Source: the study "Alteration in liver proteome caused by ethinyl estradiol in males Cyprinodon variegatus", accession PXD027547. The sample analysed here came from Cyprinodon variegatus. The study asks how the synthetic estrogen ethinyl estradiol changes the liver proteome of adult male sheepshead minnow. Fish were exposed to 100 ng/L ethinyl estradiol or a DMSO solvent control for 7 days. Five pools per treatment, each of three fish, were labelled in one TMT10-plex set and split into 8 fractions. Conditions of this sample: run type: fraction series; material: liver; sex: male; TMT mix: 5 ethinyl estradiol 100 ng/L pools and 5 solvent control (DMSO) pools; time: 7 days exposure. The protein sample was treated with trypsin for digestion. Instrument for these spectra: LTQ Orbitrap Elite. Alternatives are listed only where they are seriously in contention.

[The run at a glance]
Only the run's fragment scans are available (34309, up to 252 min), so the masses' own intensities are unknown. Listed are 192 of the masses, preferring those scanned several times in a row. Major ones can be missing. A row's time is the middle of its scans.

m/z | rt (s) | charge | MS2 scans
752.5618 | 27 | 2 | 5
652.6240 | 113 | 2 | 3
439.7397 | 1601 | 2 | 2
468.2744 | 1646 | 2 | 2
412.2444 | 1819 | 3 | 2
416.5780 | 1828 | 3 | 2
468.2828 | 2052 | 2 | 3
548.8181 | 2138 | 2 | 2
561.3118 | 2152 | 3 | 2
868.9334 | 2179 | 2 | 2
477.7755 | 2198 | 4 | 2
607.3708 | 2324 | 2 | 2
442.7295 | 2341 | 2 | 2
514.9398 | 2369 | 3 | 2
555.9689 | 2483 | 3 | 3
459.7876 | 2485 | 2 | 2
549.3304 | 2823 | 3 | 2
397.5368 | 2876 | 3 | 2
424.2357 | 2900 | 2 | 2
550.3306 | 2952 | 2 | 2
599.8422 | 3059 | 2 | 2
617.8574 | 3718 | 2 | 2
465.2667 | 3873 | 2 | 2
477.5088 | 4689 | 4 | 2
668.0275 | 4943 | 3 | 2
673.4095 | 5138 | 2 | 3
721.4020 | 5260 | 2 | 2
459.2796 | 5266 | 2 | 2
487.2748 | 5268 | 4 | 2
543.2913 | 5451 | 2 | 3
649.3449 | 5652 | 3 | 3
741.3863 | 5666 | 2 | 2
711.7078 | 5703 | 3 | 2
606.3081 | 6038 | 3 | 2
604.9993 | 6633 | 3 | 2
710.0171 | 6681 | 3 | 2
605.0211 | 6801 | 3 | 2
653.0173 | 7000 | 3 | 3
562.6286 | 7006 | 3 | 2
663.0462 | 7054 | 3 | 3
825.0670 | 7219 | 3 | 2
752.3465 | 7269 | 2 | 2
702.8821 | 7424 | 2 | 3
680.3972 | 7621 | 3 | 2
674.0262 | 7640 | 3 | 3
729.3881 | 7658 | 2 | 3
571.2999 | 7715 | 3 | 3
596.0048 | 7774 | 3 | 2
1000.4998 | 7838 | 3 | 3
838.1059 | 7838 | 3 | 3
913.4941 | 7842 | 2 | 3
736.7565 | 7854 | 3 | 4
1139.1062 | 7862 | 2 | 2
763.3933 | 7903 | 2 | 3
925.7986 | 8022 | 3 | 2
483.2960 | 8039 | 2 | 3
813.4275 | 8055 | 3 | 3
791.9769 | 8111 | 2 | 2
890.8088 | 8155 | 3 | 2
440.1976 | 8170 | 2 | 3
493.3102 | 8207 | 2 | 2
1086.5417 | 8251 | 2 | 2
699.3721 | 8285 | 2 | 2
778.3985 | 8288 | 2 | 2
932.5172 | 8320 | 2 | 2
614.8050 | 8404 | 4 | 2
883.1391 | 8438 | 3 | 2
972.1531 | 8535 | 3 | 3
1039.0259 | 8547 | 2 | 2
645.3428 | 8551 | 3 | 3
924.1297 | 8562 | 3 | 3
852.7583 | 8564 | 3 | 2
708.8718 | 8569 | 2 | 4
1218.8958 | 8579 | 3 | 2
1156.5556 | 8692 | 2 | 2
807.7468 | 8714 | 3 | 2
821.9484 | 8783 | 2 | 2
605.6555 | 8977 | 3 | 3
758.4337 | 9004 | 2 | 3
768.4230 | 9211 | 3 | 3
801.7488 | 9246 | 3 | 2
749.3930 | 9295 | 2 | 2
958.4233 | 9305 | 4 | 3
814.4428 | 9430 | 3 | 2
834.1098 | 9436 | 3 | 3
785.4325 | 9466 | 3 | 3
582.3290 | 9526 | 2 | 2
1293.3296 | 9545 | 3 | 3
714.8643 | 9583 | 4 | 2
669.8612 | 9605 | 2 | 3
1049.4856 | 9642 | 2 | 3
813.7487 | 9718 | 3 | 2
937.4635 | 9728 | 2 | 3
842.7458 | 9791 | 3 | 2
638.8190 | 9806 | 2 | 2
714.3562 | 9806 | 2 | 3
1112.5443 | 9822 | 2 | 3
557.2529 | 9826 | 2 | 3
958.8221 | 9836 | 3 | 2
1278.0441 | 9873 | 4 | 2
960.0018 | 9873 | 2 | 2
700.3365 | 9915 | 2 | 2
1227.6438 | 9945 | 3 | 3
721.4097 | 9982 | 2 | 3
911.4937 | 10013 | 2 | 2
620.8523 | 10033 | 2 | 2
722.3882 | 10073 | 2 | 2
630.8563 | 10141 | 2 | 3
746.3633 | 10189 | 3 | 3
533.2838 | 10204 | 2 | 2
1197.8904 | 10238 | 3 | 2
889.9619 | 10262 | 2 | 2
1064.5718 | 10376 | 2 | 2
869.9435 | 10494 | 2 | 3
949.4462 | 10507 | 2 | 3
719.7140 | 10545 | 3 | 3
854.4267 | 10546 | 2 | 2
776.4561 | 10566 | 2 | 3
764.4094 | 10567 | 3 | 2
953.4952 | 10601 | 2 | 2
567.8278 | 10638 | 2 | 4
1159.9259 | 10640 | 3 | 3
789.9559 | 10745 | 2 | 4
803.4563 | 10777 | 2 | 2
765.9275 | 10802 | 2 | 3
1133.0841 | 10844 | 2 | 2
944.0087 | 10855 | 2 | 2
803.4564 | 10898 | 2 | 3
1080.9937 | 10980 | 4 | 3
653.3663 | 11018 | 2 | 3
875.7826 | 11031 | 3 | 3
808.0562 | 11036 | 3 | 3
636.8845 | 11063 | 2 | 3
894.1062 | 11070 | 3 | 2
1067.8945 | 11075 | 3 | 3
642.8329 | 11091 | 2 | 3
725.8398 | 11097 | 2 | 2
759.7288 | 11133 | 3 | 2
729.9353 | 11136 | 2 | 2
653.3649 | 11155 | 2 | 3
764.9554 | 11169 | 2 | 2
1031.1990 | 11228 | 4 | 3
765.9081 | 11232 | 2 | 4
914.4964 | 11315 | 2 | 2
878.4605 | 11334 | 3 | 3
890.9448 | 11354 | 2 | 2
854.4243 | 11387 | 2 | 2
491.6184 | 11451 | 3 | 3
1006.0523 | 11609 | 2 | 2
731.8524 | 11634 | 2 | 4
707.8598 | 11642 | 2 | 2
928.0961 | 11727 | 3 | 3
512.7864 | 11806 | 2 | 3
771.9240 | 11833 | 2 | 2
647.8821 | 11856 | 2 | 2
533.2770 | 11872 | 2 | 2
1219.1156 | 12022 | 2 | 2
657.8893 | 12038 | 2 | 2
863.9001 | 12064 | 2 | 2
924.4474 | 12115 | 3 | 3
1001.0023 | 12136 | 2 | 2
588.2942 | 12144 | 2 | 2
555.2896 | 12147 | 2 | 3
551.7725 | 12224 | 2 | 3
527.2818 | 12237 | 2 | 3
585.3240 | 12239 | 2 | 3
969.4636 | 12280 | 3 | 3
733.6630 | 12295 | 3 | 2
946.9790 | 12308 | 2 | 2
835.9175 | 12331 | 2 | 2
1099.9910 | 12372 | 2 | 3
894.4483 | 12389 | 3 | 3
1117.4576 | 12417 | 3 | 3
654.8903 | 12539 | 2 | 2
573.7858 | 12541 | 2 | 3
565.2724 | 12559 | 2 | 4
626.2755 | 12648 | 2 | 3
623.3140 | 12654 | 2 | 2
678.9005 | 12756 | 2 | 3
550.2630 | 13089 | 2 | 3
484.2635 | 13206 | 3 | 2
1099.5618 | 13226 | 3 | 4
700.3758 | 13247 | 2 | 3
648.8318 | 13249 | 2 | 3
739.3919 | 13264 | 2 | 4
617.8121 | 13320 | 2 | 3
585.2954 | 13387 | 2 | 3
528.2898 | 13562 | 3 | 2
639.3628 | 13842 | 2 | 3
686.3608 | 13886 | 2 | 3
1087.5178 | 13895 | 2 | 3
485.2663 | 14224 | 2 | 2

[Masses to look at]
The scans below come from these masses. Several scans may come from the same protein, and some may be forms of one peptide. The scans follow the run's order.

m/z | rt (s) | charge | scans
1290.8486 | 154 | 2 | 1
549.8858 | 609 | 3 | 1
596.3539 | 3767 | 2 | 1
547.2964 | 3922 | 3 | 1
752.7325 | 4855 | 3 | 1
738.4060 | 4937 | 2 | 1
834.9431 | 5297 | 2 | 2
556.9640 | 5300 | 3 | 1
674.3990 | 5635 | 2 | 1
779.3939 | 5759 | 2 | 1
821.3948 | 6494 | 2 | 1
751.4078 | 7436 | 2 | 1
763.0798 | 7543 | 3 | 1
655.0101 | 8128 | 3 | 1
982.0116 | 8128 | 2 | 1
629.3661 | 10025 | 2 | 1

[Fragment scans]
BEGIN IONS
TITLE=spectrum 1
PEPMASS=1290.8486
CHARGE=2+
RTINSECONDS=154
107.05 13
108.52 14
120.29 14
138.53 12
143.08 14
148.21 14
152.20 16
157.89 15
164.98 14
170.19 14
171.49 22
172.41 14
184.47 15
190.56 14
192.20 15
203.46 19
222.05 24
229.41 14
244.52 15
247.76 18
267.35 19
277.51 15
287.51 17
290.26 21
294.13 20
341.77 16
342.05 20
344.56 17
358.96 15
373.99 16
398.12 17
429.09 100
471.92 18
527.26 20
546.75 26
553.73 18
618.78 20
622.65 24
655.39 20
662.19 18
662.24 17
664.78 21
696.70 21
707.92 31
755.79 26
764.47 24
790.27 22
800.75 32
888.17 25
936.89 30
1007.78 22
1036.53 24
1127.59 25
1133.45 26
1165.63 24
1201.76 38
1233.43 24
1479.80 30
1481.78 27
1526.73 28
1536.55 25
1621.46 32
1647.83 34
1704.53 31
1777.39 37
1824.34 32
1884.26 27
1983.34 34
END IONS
Interpreted peaks: no assignments
Candidate: unidentified

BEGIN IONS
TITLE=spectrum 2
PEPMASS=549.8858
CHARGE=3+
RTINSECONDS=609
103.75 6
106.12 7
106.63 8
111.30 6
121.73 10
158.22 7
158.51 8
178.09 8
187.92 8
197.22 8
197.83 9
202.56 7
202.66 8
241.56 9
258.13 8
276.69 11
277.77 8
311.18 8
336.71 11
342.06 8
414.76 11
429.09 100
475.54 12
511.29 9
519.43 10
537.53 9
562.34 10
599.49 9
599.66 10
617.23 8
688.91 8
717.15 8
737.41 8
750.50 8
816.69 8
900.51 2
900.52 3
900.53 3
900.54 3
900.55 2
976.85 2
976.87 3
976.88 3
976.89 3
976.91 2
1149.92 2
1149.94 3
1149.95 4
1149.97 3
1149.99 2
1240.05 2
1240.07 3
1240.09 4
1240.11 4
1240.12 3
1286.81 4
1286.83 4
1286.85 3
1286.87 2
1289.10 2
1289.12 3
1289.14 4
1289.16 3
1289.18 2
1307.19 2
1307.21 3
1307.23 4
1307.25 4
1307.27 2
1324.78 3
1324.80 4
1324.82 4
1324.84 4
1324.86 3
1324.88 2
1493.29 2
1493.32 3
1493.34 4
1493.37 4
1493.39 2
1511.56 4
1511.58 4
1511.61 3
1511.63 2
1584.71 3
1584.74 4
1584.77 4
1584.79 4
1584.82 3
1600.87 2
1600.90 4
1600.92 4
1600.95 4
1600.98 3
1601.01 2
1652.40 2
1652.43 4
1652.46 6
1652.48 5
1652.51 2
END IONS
Interpreted peaks: no assignments
Candidate: not identified

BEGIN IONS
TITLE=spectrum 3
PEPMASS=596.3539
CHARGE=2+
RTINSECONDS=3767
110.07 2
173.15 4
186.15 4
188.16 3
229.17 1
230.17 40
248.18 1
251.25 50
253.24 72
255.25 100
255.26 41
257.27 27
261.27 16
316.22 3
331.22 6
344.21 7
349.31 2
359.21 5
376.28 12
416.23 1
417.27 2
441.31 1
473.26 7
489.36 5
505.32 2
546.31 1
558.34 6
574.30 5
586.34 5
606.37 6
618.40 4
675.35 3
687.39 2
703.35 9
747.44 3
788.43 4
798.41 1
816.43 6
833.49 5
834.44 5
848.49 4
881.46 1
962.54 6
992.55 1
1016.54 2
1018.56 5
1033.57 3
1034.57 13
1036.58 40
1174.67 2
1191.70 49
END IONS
Interpreted peaks: 376.28 y1, 505.32 y2, 606.37 y3, 833.49 y6, 359.21 b1, 416.23 b2, 473.26 b3, 586.34 b4, 687.39 b5, 816.43 b6, 798.41 b6-H2O, 331.22 a1, 558.34 a4, 788.43 a6, 1191.70 p, 230.17 cleaved tag
Candidate: (+229.16)-EGGITEK(+229.16)
Probability correct: 0.90
Close rivals: n/a
Source protein: Triosephosphate isomerase (A0A3Q2DJX4)

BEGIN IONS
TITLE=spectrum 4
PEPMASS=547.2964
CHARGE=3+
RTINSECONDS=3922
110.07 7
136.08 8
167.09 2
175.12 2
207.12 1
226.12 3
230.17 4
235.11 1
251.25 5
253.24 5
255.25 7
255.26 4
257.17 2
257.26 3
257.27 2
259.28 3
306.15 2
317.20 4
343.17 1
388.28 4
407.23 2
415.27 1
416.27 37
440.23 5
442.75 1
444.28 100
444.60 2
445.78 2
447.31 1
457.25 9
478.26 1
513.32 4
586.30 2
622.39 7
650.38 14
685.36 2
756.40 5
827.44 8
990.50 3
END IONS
Interpreted peaks: 175.12 y1, 457.25 y4, 586.30 y5, 685.36 y6, 756.40 y7, 827.44 y8, 990.50 y9, 317.20 b1, 416.27 b2, 513.32 b3, 650.38 b4, 407.23 b5++, 442.75 b6++, 478.26 b7++, 343.17 y3-NH3, 440.23 y4-NH3, 388.28 a2, 622.39 a4, 226.12 internal PQ, 235.11 internal YA, 306.15 internal YAA, 110.07 H immonium, 136.08 Y immonium, 230.17 cleaved tag
Candidate: (+229.16)-SVPHYAAVEPQGR
Probability correct: 0.99
Close rivals: n/a
Source protein: NudC domain-containing protein 1 (A0A3Q2GLS4)

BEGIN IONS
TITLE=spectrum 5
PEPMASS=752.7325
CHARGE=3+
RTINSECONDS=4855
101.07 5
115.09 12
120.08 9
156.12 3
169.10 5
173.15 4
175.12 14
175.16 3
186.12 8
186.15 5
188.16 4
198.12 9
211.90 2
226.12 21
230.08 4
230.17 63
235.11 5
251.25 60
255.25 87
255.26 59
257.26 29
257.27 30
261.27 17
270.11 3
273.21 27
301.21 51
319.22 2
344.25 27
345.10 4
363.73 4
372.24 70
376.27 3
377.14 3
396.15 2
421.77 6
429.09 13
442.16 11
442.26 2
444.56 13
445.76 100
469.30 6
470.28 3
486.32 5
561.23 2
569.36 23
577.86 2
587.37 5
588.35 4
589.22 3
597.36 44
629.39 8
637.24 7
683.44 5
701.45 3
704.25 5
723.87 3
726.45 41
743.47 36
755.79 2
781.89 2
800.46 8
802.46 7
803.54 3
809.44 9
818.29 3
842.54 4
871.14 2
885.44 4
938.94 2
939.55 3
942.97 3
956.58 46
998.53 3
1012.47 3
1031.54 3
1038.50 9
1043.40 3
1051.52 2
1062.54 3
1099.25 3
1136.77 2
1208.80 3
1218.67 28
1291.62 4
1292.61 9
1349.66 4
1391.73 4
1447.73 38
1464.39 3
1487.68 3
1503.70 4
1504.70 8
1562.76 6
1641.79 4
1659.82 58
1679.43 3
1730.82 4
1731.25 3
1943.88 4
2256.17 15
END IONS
Interpreted peaks: 175.12 y1, 743.47 y4, 842.54 y5, 421.77 y5++, 956.58 y6, 1218.67 y8, 1447.73 y11, 1562.76 y12, 781.89 y12++, 1659.82 y13, 942.97 y15++, 301.21 b1, 372.24 b2, 469.30 b3, 597.36 b4, 809.44 b6, 1038.50 b9, 629.39 y3-NH3, 726.45 y4-NH3, 363.73 y4-NH3++, 939.55 y6-NH3, 470.28 y6-NH3++, 1641.79 y13-H2O, 885.44 y14-H2O++, 273.21 a1, 344.25 a2, 569.36 a4, 2256.17 p, 169.10 internal AP, 198.12 internal PQ-CO, 226.12 internal PQ, 230.08 internal DN, 270.11 internal PDG, 345.10 internal DGGD, 377.14 internal FDN, 442.16 internal PDGGD, 589.22 internal PDGGDF, 101.07 Q immonium, 120.08 F immonium, 230.17 cleaved tag
Candidate: (+229.16)-AAPQPDGGDFDNVPNK(+229.16)R
Probability correct: 0.99
Close rivals: n/a
Source protein: Metaxin (A0A3Q2DYX5)

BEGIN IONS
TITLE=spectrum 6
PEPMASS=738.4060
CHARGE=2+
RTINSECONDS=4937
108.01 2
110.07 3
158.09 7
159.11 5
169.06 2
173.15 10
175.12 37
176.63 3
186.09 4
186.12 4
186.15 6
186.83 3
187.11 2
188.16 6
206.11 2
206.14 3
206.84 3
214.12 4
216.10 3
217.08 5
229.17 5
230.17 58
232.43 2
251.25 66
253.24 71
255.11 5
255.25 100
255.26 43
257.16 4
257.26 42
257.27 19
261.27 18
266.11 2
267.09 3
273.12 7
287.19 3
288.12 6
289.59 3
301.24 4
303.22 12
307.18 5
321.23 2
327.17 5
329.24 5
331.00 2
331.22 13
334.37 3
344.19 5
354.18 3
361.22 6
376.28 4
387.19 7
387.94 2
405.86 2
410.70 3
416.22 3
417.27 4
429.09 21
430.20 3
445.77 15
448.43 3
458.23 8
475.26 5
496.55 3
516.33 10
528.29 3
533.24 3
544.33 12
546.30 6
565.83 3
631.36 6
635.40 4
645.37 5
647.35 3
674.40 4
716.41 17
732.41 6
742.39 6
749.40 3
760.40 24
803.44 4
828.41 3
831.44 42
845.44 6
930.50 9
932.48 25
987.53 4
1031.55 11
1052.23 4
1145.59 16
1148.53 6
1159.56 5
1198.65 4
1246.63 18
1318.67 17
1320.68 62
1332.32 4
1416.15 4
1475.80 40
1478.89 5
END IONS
Interpreted peaks: 175.12 y1, 361.22 y3, 475.26 y4, 546.30 y5, 645.37 y6, 716.41 y7, 845.44 y8, 932.48 y9, 1031.55 y10, 1145.59 y11, 331.22 b1, 544.33 b3, 631.36 b4, 760.40 b5, 831.44 b6, 930.50 b7, 158.09 y1-NH3, 257.16 y2-NH3, 344.19 y3-NH3, 458.23 y4-NH3, 528.29 y5-H2O, 742.39 b5-H2O, 303.22 a1, 417.27 a2, 516.33 a3, 732.41 a5, 803.44 a6, 1475.80 p, 255.11 internal ANS-H2O, 273.12 internal ANS, 288.12 internal SEA, 387.19 internal VSEA, 230.17 cleaved tag
Candidate: (+229.16)-TNVSEAVANSVR
Probability correct: 0.99
Close rivals: n/a
Source protein: Triosephosphate isomerase (A0A3Q2DJX4)

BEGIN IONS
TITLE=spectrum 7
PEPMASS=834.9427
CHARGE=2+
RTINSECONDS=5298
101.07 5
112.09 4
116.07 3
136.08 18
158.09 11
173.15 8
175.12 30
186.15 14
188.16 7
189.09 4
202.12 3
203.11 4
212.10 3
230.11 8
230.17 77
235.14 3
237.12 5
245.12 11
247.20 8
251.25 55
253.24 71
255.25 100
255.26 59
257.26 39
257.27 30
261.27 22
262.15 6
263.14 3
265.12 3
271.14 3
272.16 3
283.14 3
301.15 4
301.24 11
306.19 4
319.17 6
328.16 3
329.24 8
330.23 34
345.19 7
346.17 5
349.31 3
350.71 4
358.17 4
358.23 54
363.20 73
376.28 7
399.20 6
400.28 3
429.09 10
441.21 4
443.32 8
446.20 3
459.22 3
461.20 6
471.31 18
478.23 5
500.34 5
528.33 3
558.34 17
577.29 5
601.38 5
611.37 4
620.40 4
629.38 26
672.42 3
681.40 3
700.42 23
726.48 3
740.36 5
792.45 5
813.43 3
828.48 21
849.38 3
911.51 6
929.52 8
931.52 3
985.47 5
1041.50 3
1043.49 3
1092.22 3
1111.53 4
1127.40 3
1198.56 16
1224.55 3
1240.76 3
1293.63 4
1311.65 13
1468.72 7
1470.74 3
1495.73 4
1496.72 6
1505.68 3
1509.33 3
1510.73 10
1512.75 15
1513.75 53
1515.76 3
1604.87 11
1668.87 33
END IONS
Interpreted peaks: 175.12 y1, 262.15 y2, 363.20 y3, 478.23 y4, 577.29 y5, 740.36 y6, 1111.53 y10, 1198.56 y11, 1311.65 y12, 358.23 b1, 471.31 b2, 558.34 b3, 629.38 b4, 700.42 b5, 828.48 b6, 929.52 b7, 158.09 y1-NH3, 245.12 y2-NH3, 345.19 y3-H2O, 346.17 y3-NH3, 461.20 y4-NH3, 1293.63 y12-H2O, 611.37 b4-H2O, 911.51 b7-H2O, 330.23 a1, 443.32 a2, 601.38 a4, 672.42 a5, 1668.87 p, 212.10 internal SAA-H2O, 230.11 internal SAA, 271.14 internal AAQ, 272.16 internal LSA, 283.14 internal AQT-H2O, 301.15 internal AQT, 358.17 internal SAAQ, 101.07 Q immonium, 112.09 R-NH3 immonium, 136.08 Y immonium, 230.17 cleaved tag
Candidate: (+229.16)-QLSAAQTYVDTSR
Probability correct: 0.99
Close rivals: n/a
Source protein: EBP cholestenol delta-isomerase (A0A3Q2E5H4)

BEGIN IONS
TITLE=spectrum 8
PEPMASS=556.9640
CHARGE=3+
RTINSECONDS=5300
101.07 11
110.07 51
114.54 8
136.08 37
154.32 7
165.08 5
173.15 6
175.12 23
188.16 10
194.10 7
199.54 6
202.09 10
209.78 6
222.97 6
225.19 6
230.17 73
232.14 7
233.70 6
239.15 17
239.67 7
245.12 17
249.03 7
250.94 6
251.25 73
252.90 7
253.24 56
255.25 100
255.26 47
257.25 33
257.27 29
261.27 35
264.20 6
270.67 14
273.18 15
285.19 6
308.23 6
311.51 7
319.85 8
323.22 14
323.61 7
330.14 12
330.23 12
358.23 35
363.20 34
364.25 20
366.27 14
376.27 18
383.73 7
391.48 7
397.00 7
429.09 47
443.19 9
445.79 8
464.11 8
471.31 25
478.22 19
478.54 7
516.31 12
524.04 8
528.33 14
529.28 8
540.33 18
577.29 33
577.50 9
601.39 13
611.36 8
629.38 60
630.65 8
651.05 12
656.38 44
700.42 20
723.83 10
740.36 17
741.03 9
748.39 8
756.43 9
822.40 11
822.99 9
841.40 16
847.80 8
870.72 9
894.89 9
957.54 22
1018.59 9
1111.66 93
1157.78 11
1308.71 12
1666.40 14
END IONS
Same neutral mass as scan 7, at another charge and at about the same time. Shared peaks include scan 7's b2, b4, b5, y1, y3, y4, y5 and y6.
Interpreted peaks: 175.12 y1, 363.20 y3, 478.22 y4, 577.29 y5, 740.36 y6, 841.40 y7, 358.23 b1, 471.31 b2, 629.38 b4, 700.42 b5, 245.12 y2-NH3, 540.33 b3-H2O, 330.23 a1, 601.39 a4, 101.07 Q immonium, 136.08 Y immonium, 230.17 cleaved tag
Candidate: (+229.16)-QLSAAQTYVDTSR
Probability correct: 0.99
Close rivals: n/a
Source protein: EBP cholestenol delta-isomerase (A0A3Q2E5H4)

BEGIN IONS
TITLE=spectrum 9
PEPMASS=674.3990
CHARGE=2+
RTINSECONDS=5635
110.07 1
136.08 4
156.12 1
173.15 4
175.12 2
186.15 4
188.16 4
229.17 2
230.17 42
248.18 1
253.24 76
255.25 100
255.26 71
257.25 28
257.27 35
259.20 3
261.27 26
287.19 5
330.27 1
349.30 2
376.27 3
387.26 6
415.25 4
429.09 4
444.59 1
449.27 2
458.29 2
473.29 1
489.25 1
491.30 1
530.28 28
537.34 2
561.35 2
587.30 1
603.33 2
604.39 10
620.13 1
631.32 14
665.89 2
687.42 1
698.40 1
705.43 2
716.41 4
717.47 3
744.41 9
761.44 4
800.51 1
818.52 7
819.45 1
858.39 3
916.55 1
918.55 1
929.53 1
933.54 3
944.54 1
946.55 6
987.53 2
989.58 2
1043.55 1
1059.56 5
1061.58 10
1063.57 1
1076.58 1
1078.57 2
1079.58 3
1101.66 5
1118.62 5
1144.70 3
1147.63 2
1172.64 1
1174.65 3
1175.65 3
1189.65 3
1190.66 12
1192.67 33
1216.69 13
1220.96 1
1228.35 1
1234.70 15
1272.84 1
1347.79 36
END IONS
Interpreted peaks: 604.39 y3, 717.47 y4, 818.52 y5, 933.54 y6, 287.19 b1, 415.25 b2, 530.28 b3, 631.32 b4, 744.41 b5, 1101.66 b6, 1216.69 b7, 800.51 y5-H2O, 259.20 a1, 387.26 a2, 603.33 a4, 716.41 a5, 665.89 p-NH3++, 1347.79 p, 230.17 cleaved tag
Candidate: (+229.16)-GQDTLK(+229.16)DI
Probability correct: 0.99
Close rivals: n/a
Source protein: Glutathione S-transferase rho (A0A3Q2E7M0)

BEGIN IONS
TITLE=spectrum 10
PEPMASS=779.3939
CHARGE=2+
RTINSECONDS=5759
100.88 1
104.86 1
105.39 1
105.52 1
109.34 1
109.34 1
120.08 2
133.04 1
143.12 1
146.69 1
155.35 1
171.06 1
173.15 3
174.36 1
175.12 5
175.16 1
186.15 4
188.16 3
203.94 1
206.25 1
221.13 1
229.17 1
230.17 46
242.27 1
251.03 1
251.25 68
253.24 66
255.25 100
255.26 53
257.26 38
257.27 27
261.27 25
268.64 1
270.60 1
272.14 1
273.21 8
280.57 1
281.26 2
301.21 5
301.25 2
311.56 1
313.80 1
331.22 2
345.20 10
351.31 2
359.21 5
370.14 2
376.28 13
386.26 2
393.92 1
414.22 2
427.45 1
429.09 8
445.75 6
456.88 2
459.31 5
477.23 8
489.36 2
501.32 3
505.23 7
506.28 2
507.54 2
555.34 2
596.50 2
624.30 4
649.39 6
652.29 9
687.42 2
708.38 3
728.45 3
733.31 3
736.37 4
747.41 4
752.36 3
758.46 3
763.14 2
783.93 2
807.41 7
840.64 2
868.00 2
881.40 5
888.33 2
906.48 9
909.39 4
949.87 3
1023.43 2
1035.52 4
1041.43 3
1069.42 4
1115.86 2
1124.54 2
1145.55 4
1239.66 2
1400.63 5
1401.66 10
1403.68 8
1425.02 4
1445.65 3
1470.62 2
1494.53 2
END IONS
Interpreted peaks: 376.28 y1, 489.36 y2, 649.39 y3, 906.48 y5, 345.20 b1, 505.23 b2, 652.29 b3, 909.39 b5, 1069.42 b6, 477.23 a2, 624.30 a3, 881.40 a5, 1041.43 a6, 120.08 F immonium, 133.04 C(cam) immonium, 230.17 cleaved tag
Candidate: (+229.16)-DC(+57.02)FQEC(+57.02)LK(+229.16)
Probability correct: 0.90
Close rivals: n/a
Source protein: isoleucine--tRNA ligase (A0A3Q2DK28)

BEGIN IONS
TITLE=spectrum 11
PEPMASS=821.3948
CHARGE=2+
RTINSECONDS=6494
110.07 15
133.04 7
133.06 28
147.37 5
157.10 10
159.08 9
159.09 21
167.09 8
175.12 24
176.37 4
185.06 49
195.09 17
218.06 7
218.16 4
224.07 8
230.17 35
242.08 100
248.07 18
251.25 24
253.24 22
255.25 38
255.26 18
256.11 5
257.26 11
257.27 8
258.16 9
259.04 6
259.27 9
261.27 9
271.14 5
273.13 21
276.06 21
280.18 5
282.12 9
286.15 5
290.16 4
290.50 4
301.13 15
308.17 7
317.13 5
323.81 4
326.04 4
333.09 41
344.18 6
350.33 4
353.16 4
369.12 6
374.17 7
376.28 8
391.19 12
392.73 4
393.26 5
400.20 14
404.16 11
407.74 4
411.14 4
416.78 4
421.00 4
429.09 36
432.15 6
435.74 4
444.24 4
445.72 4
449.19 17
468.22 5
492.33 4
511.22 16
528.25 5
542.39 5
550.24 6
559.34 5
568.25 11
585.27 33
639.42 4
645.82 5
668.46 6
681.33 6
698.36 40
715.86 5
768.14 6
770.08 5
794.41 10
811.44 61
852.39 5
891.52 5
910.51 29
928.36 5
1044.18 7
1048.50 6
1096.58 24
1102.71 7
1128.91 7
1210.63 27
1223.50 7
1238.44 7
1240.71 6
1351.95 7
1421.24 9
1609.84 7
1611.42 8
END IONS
Interpreted peaks: 175.12 y1, 391.19 y3, 528.25 y4, 585.27 y5, 698.36 y6, 811.44 y7, 910.51 y8, 1096.58 y9, 1210.63 y10, 276.06 b2, 333.09 b3, 432.15 b4, 286.15 y2-H2O, 374.17 y3-NH3, 511.22 y4-NH3, 568.25 y5-NH3, 681.33 y6-NH3, 794.41 y7-NH3, 248.07 a2, 404.16 a4, 271.14 internal GVN, 282.12 internal GHS, 308.17 internal LGH, 317.13 internal C(+57.02)GV, 400.20 internal VNW, 110.07 H immonium, 133.04 C(cam) immonium, 159.09 W immonium
Candidate: DC(+57.02)GVNWVILGHSER
Probability correct: 0.99
Close rivals: n/a
Source protein: Triosephosphate isomerase (A0A3Q2DJX4)

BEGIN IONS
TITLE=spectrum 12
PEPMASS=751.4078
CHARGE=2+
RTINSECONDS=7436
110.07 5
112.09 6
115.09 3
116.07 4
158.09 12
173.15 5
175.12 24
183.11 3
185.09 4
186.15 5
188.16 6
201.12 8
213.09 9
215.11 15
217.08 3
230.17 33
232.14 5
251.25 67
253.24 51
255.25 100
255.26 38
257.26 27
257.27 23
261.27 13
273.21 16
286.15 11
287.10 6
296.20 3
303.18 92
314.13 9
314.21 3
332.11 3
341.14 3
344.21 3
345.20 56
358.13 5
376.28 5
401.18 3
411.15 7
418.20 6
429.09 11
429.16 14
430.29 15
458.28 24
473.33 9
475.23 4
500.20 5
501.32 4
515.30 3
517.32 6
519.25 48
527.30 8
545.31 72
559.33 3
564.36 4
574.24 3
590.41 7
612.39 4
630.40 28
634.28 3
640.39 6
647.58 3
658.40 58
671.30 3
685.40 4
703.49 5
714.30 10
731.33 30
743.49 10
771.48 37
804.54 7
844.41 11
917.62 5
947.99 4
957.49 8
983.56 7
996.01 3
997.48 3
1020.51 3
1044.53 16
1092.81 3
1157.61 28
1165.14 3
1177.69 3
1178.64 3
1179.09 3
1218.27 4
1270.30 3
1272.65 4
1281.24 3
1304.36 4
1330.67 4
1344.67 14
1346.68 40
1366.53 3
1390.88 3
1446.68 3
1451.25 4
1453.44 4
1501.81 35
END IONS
Interpreted peaks: 175.12 y1, 232.14 y2, 303.18 y3, 418.20 y4, 519.25 y5, 634.28 y6, 731.33 y7, 844.41 y8, 957.49 y9, 1044.53 y10, 1157.61 y11, 345.20 b1, 458.28 b2, 545.31 b3, 658.40 b4, 771.48 b5, 983.56 b7, 158.09 y1-NH3, 215.11 y2-NH3, 286.15 y3-NH3, 401.18 y4-NH3, 714.30 y7-NH3, 527.30 b3-H2O, 640.39 b4-H2O, 430.29 a2, 517.32 a3, 630.40 a4, 743.49 a5, 1501.81 p, 183.11 internal LS-H2O, 185.09 internal PD-CO, 201.12 internal LS, 213.09 internal PD, 217.08 internal DT, 296.20 internal LSL-H2O, 314.13 internal PDT, 314.21 internal LSL, 332.11 internal DTD, 429.16 internal PDTD, 500.20 internal PDTDA, 112.09 R-NH3 immonium, 230.17 cleaved tag
Candidate: (+229.16)-DLSLLPDTDAGR
Probability correct: 0.99
Close rivals: n/a
Source protein: Regulator of microtubule dynamics protein 1 (A0A3Q2DIT2)

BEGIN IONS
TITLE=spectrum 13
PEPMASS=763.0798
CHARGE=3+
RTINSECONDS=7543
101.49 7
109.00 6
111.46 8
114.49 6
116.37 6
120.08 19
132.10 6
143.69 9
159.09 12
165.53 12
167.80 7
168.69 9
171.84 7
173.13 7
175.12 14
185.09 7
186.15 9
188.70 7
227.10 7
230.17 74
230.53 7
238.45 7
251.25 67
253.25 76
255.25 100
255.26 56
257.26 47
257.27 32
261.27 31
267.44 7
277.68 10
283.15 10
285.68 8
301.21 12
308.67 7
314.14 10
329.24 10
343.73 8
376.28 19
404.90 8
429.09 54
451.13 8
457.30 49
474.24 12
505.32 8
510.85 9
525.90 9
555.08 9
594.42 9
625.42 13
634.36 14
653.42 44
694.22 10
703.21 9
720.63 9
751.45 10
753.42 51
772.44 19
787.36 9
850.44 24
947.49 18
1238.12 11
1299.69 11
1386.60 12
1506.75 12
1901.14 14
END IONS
Interpreted peaks: 376.28 y1, 505.32 y2, 634.36 y3, 850.44 y5, 947.49 y6, 474.24 y6++, 329.24 b1, 457.30 b2, 653.42 b4, 625.42 a4, 120.08 F immonium, 230.17 cleaved tag
Candidate: (+229.16)-VQPVPESINFPSEEEK(+229.16)
Probability correct: 0.99
Close rivals: n/a
Source protein: isoleucine--tRNA ligase (A0A3Q2DK28)

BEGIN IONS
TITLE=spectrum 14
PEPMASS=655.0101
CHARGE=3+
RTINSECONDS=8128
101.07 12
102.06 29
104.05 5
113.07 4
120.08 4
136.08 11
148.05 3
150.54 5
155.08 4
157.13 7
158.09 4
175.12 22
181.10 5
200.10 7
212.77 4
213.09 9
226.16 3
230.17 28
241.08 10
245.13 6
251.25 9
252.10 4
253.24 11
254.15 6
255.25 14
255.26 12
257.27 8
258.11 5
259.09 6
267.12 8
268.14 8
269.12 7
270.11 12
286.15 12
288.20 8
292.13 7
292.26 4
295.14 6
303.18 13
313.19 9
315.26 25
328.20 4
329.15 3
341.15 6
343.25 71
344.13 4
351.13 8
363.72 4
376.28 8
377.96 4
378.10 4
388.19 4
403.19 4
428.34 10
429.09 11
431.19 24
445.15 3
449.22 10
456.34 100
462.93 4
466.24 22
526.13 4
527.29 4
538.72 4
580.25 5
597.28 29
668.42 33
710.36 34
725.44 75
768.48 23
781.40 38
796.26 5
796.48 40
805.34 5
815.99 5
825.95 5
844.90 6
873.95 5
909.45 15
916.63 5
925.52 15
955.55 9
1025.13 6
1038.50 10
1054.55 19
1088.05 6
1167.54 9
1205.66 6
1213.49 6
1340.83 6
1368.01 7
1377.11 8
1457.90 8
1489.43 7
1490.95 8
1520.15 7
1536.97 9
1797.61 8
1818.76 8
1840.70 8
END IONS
Interpreted peaks: 175.12 y1, 303.18 y2, 466.24 y3, 597.28 y4, 710.36 y5, 781.40 y6, 909.45 y7, 1038.50 y8, 1167.54 y9, 343.25 b1, 456.34 b2, 668.42 b4, 725.44 b5, 796.48 b6, 925.52 b7, 1054.55 b8, 158.09 y1-NH3, 286.15 y2-NH3, 449.22 y3-NH3, 580.25 y4-NH3, 315.26 a1, 428.34 a2, 768.48 a6, 200.10 internal QA, 213.09 internal PD, 241.08 internal EE-H2O, 245.13 internal LM, 258.11 internal EQ, 259.09 internal EE, 270.11 internal PDG, 292.13 internal YQ, 313.19 internal QAL, 329.15 internal EQA, 341.15 internal PDGA, 101.07 Q immonium, 102.06 E immonium, 104.05 M immonium, 136.08 Y immonium, 230.17 cleaved tag
Candidate: (+229.16)-LIPDGAEEQALMYQR
Probability correct: 0.99
Close rivals: n/a
Source protein: Glutathione S-transferase rho (A0A3Q2E7M0)

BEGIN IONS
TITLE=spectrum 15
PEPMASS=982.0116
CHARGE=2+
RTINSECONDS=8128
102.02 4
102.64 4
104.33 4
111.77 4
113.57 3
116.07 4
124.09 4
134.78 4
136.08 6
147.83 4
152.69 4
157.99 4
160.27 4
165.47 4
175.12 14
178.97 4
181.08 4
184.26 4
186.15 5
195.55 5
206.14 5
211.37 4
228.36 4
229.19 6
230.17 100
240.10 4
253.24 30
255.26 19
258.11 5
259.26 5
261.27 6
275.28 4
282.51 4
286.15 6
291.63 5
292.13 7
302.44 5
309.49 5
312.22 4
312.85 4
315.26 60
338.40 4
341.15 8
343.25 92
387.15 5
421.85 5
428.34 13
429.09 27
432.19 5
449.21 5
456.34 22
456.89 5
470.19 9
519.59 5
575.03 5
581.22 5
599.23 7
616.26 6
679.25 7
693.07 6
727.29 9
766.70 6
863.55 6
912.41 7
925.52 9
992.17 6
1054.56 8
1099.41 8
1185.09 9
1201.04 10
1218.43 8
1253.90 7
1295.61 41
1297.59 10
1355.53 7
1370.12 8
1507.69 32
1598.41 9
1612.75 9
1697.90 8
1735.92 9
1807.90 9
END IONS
The same neutral mass as scan 14, at another charge and at about the same time. Recurring here: scan 14's b1, b2, b7, b8 and y1.
Interpreted peaks: 175.12 y1, 1295.61 y11, 1507.69 y13, 343.25 b1, 456.34 b2, 925.52 b7, 1054.56 b8, 286.15 y2-NH3, 449.21 y3-NH3, 315.26 a1, 428.34 a2, 240.10 internal GAE-H2O, 258.11 internal GAE, 341.15 internal PDGA, 387.15 internal EEQ, 470.19 internal PDGAE, 599.23 internal PDGAEE, 136.08 Y immonium, 230.17 cleaved tag
Candidate: (+229.16)-LIPDGAEEQALMYQR
Probability correct: 0.90
Close rivals: n/a
Source protein: Glutathione S-transferase rho (A0A3Q2E7M0)

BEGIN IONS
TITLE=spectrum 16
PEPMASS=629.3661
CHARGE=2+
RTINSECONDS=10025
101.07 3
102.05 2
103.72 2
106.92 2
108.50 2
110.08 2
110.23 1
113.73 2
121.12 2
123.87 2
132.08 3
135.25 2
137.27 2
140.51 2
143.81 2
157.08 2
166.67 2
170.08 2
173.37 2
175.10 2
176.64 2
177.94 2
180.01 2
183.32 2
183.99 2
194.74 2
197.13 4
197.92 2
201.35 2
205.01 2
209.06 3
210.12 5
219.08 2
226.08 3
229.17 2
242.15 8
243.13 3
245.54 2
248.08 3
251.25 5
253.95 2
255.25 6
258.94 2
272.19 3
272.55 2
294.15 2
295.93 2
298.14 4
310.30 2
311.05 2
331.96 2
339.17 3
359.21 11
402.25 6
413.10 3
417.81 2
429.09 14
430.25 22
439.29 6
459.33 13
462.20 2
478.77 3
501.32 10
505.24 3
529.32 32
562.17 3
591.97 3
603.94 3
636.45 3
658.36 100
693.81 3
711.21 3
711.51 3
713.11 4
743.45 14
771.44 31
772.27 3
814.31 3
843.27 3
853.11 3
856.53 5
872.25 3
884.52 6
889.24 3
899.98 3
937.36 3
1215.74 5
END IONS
Interpreted peaks: 359.21 b1, 430.25 b2, 529.32 b3, 658.36 b4, 771.44 b5, 884.52 b6, 242.15 y2-H2O, 243.13 y2-NH3, 402.25 a2, 501.32 a3, 743.45 a5, 856.53 a6, 101.07 Q immonium, 102.05 E immonium
Candidate: (+229.16)-EAVELLNQL
Probability correct: 0.95
Close rivals: n/a
Source protein: Regulator of microtubule dynamics protein 1 (A0A3Q2DIT2)

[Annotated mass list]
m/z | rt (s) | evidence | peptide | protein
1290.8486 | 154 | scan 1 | unknown | -
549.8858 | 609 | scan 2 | unknown | -
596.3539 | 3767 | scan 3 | (+229.16)-EGGITEK(+229.16) | Triosephosphate isomerase (A0A3Q2DJX4)
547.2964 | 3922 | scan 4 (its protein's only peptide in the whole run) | (+229.16)-SVPHYAAVEPQGR | NudC domain-containing protein 1 (A0A3Q2GLS4) (rests on one peptide)
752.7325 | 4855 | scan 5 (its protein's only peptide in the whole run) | (+229.16)-AAPQPDGGDFDNVPNK(+229.16)R | Metaxin (A0A3Q2DYX5) (rests on one peptide)
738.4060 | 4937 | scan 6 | (+229.16)-TNVSEAVANSVR | Triosephosphate isomerase (A0A3Q2DJX4)
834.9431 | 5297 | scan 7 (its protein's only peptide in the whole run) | (+229.16)-QLSAAQTYVDTSR | EBP cholestenol delta-isomerase (A0A3Q2E5H4) (rests on one peptide)
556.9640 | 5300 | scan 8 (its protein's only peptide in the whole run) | (+229.16)-QLSAAQTYVDTSR | EBP cholestenol delta-isomerase (A0A3Q2E5H4) (rests on one peptide)
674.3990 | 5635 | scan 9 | (+229.16)-GQDTLK(+229.16)DI | Glutathione S-transferase rho (A0A3Q2E7M0)
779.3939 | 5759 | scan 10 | (+229.16)-DC(+57.02)FQEC(+57.02)LK(+229.16) | isoleucine--tRNA ligase (A0A3Q2DK28)
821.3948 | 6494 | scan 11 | DC(+57.02)GVNWVILGHSER | Triosephosphate isomerase (A0A3Q2DJX4)
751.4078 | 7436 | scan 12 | (+229.16)-DLSLLPDTDAGR | Regulator of microtubule dynamics protein 1 (A0A3Q2DIT2)
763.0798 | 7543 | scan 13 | (+229.16)-VQPVPESINFPSEEEK(+229.16) | isoleucine--tRNA ligase (A0A3Q2DK28)
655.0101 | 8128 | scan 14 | (+229.16)-LIPDGAEEQALMYQR | Glutathione S-transferase rho (A0A3Q2E7M0)
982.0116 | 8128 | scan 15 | (+229.16)-LIPDGAEEQALMYQR | Glutathione S-transferase rho (A0A3Q2E7M0)
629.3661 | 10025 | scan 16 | (+229.16)-EAVELLNQL | Regulator of microtubule dynamics protein 1 (A0A3Q2DIT2)

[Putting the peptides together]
- Scans 3, 6 and 11: 3 peptides of Triosephosphate isomerase (A0A3Q2DJX4). These scans cover residues 84-97, 134-140 and 193-204 of its 247 residues.
- Scans 9, 14 and 15: 2 peptides of Glutathione S-transferase rho (A0A3Q2E7M0). These scans cover residues 88-102 and 219-226 of its 226 residues.
- Scans 10 and 13: 2 peptides of isoleucine--tRNA ligase (A0A3Q2DK28). These scans cover residues 2-17 and 26-33 of its 399 residues.
- Scans 12 and 16: 2 peptides of Regulator of microtubule dynamics protein 1 (A0A3Q2DIT2). These scans cover residues 125-136 and 300-308 of its 308 residues.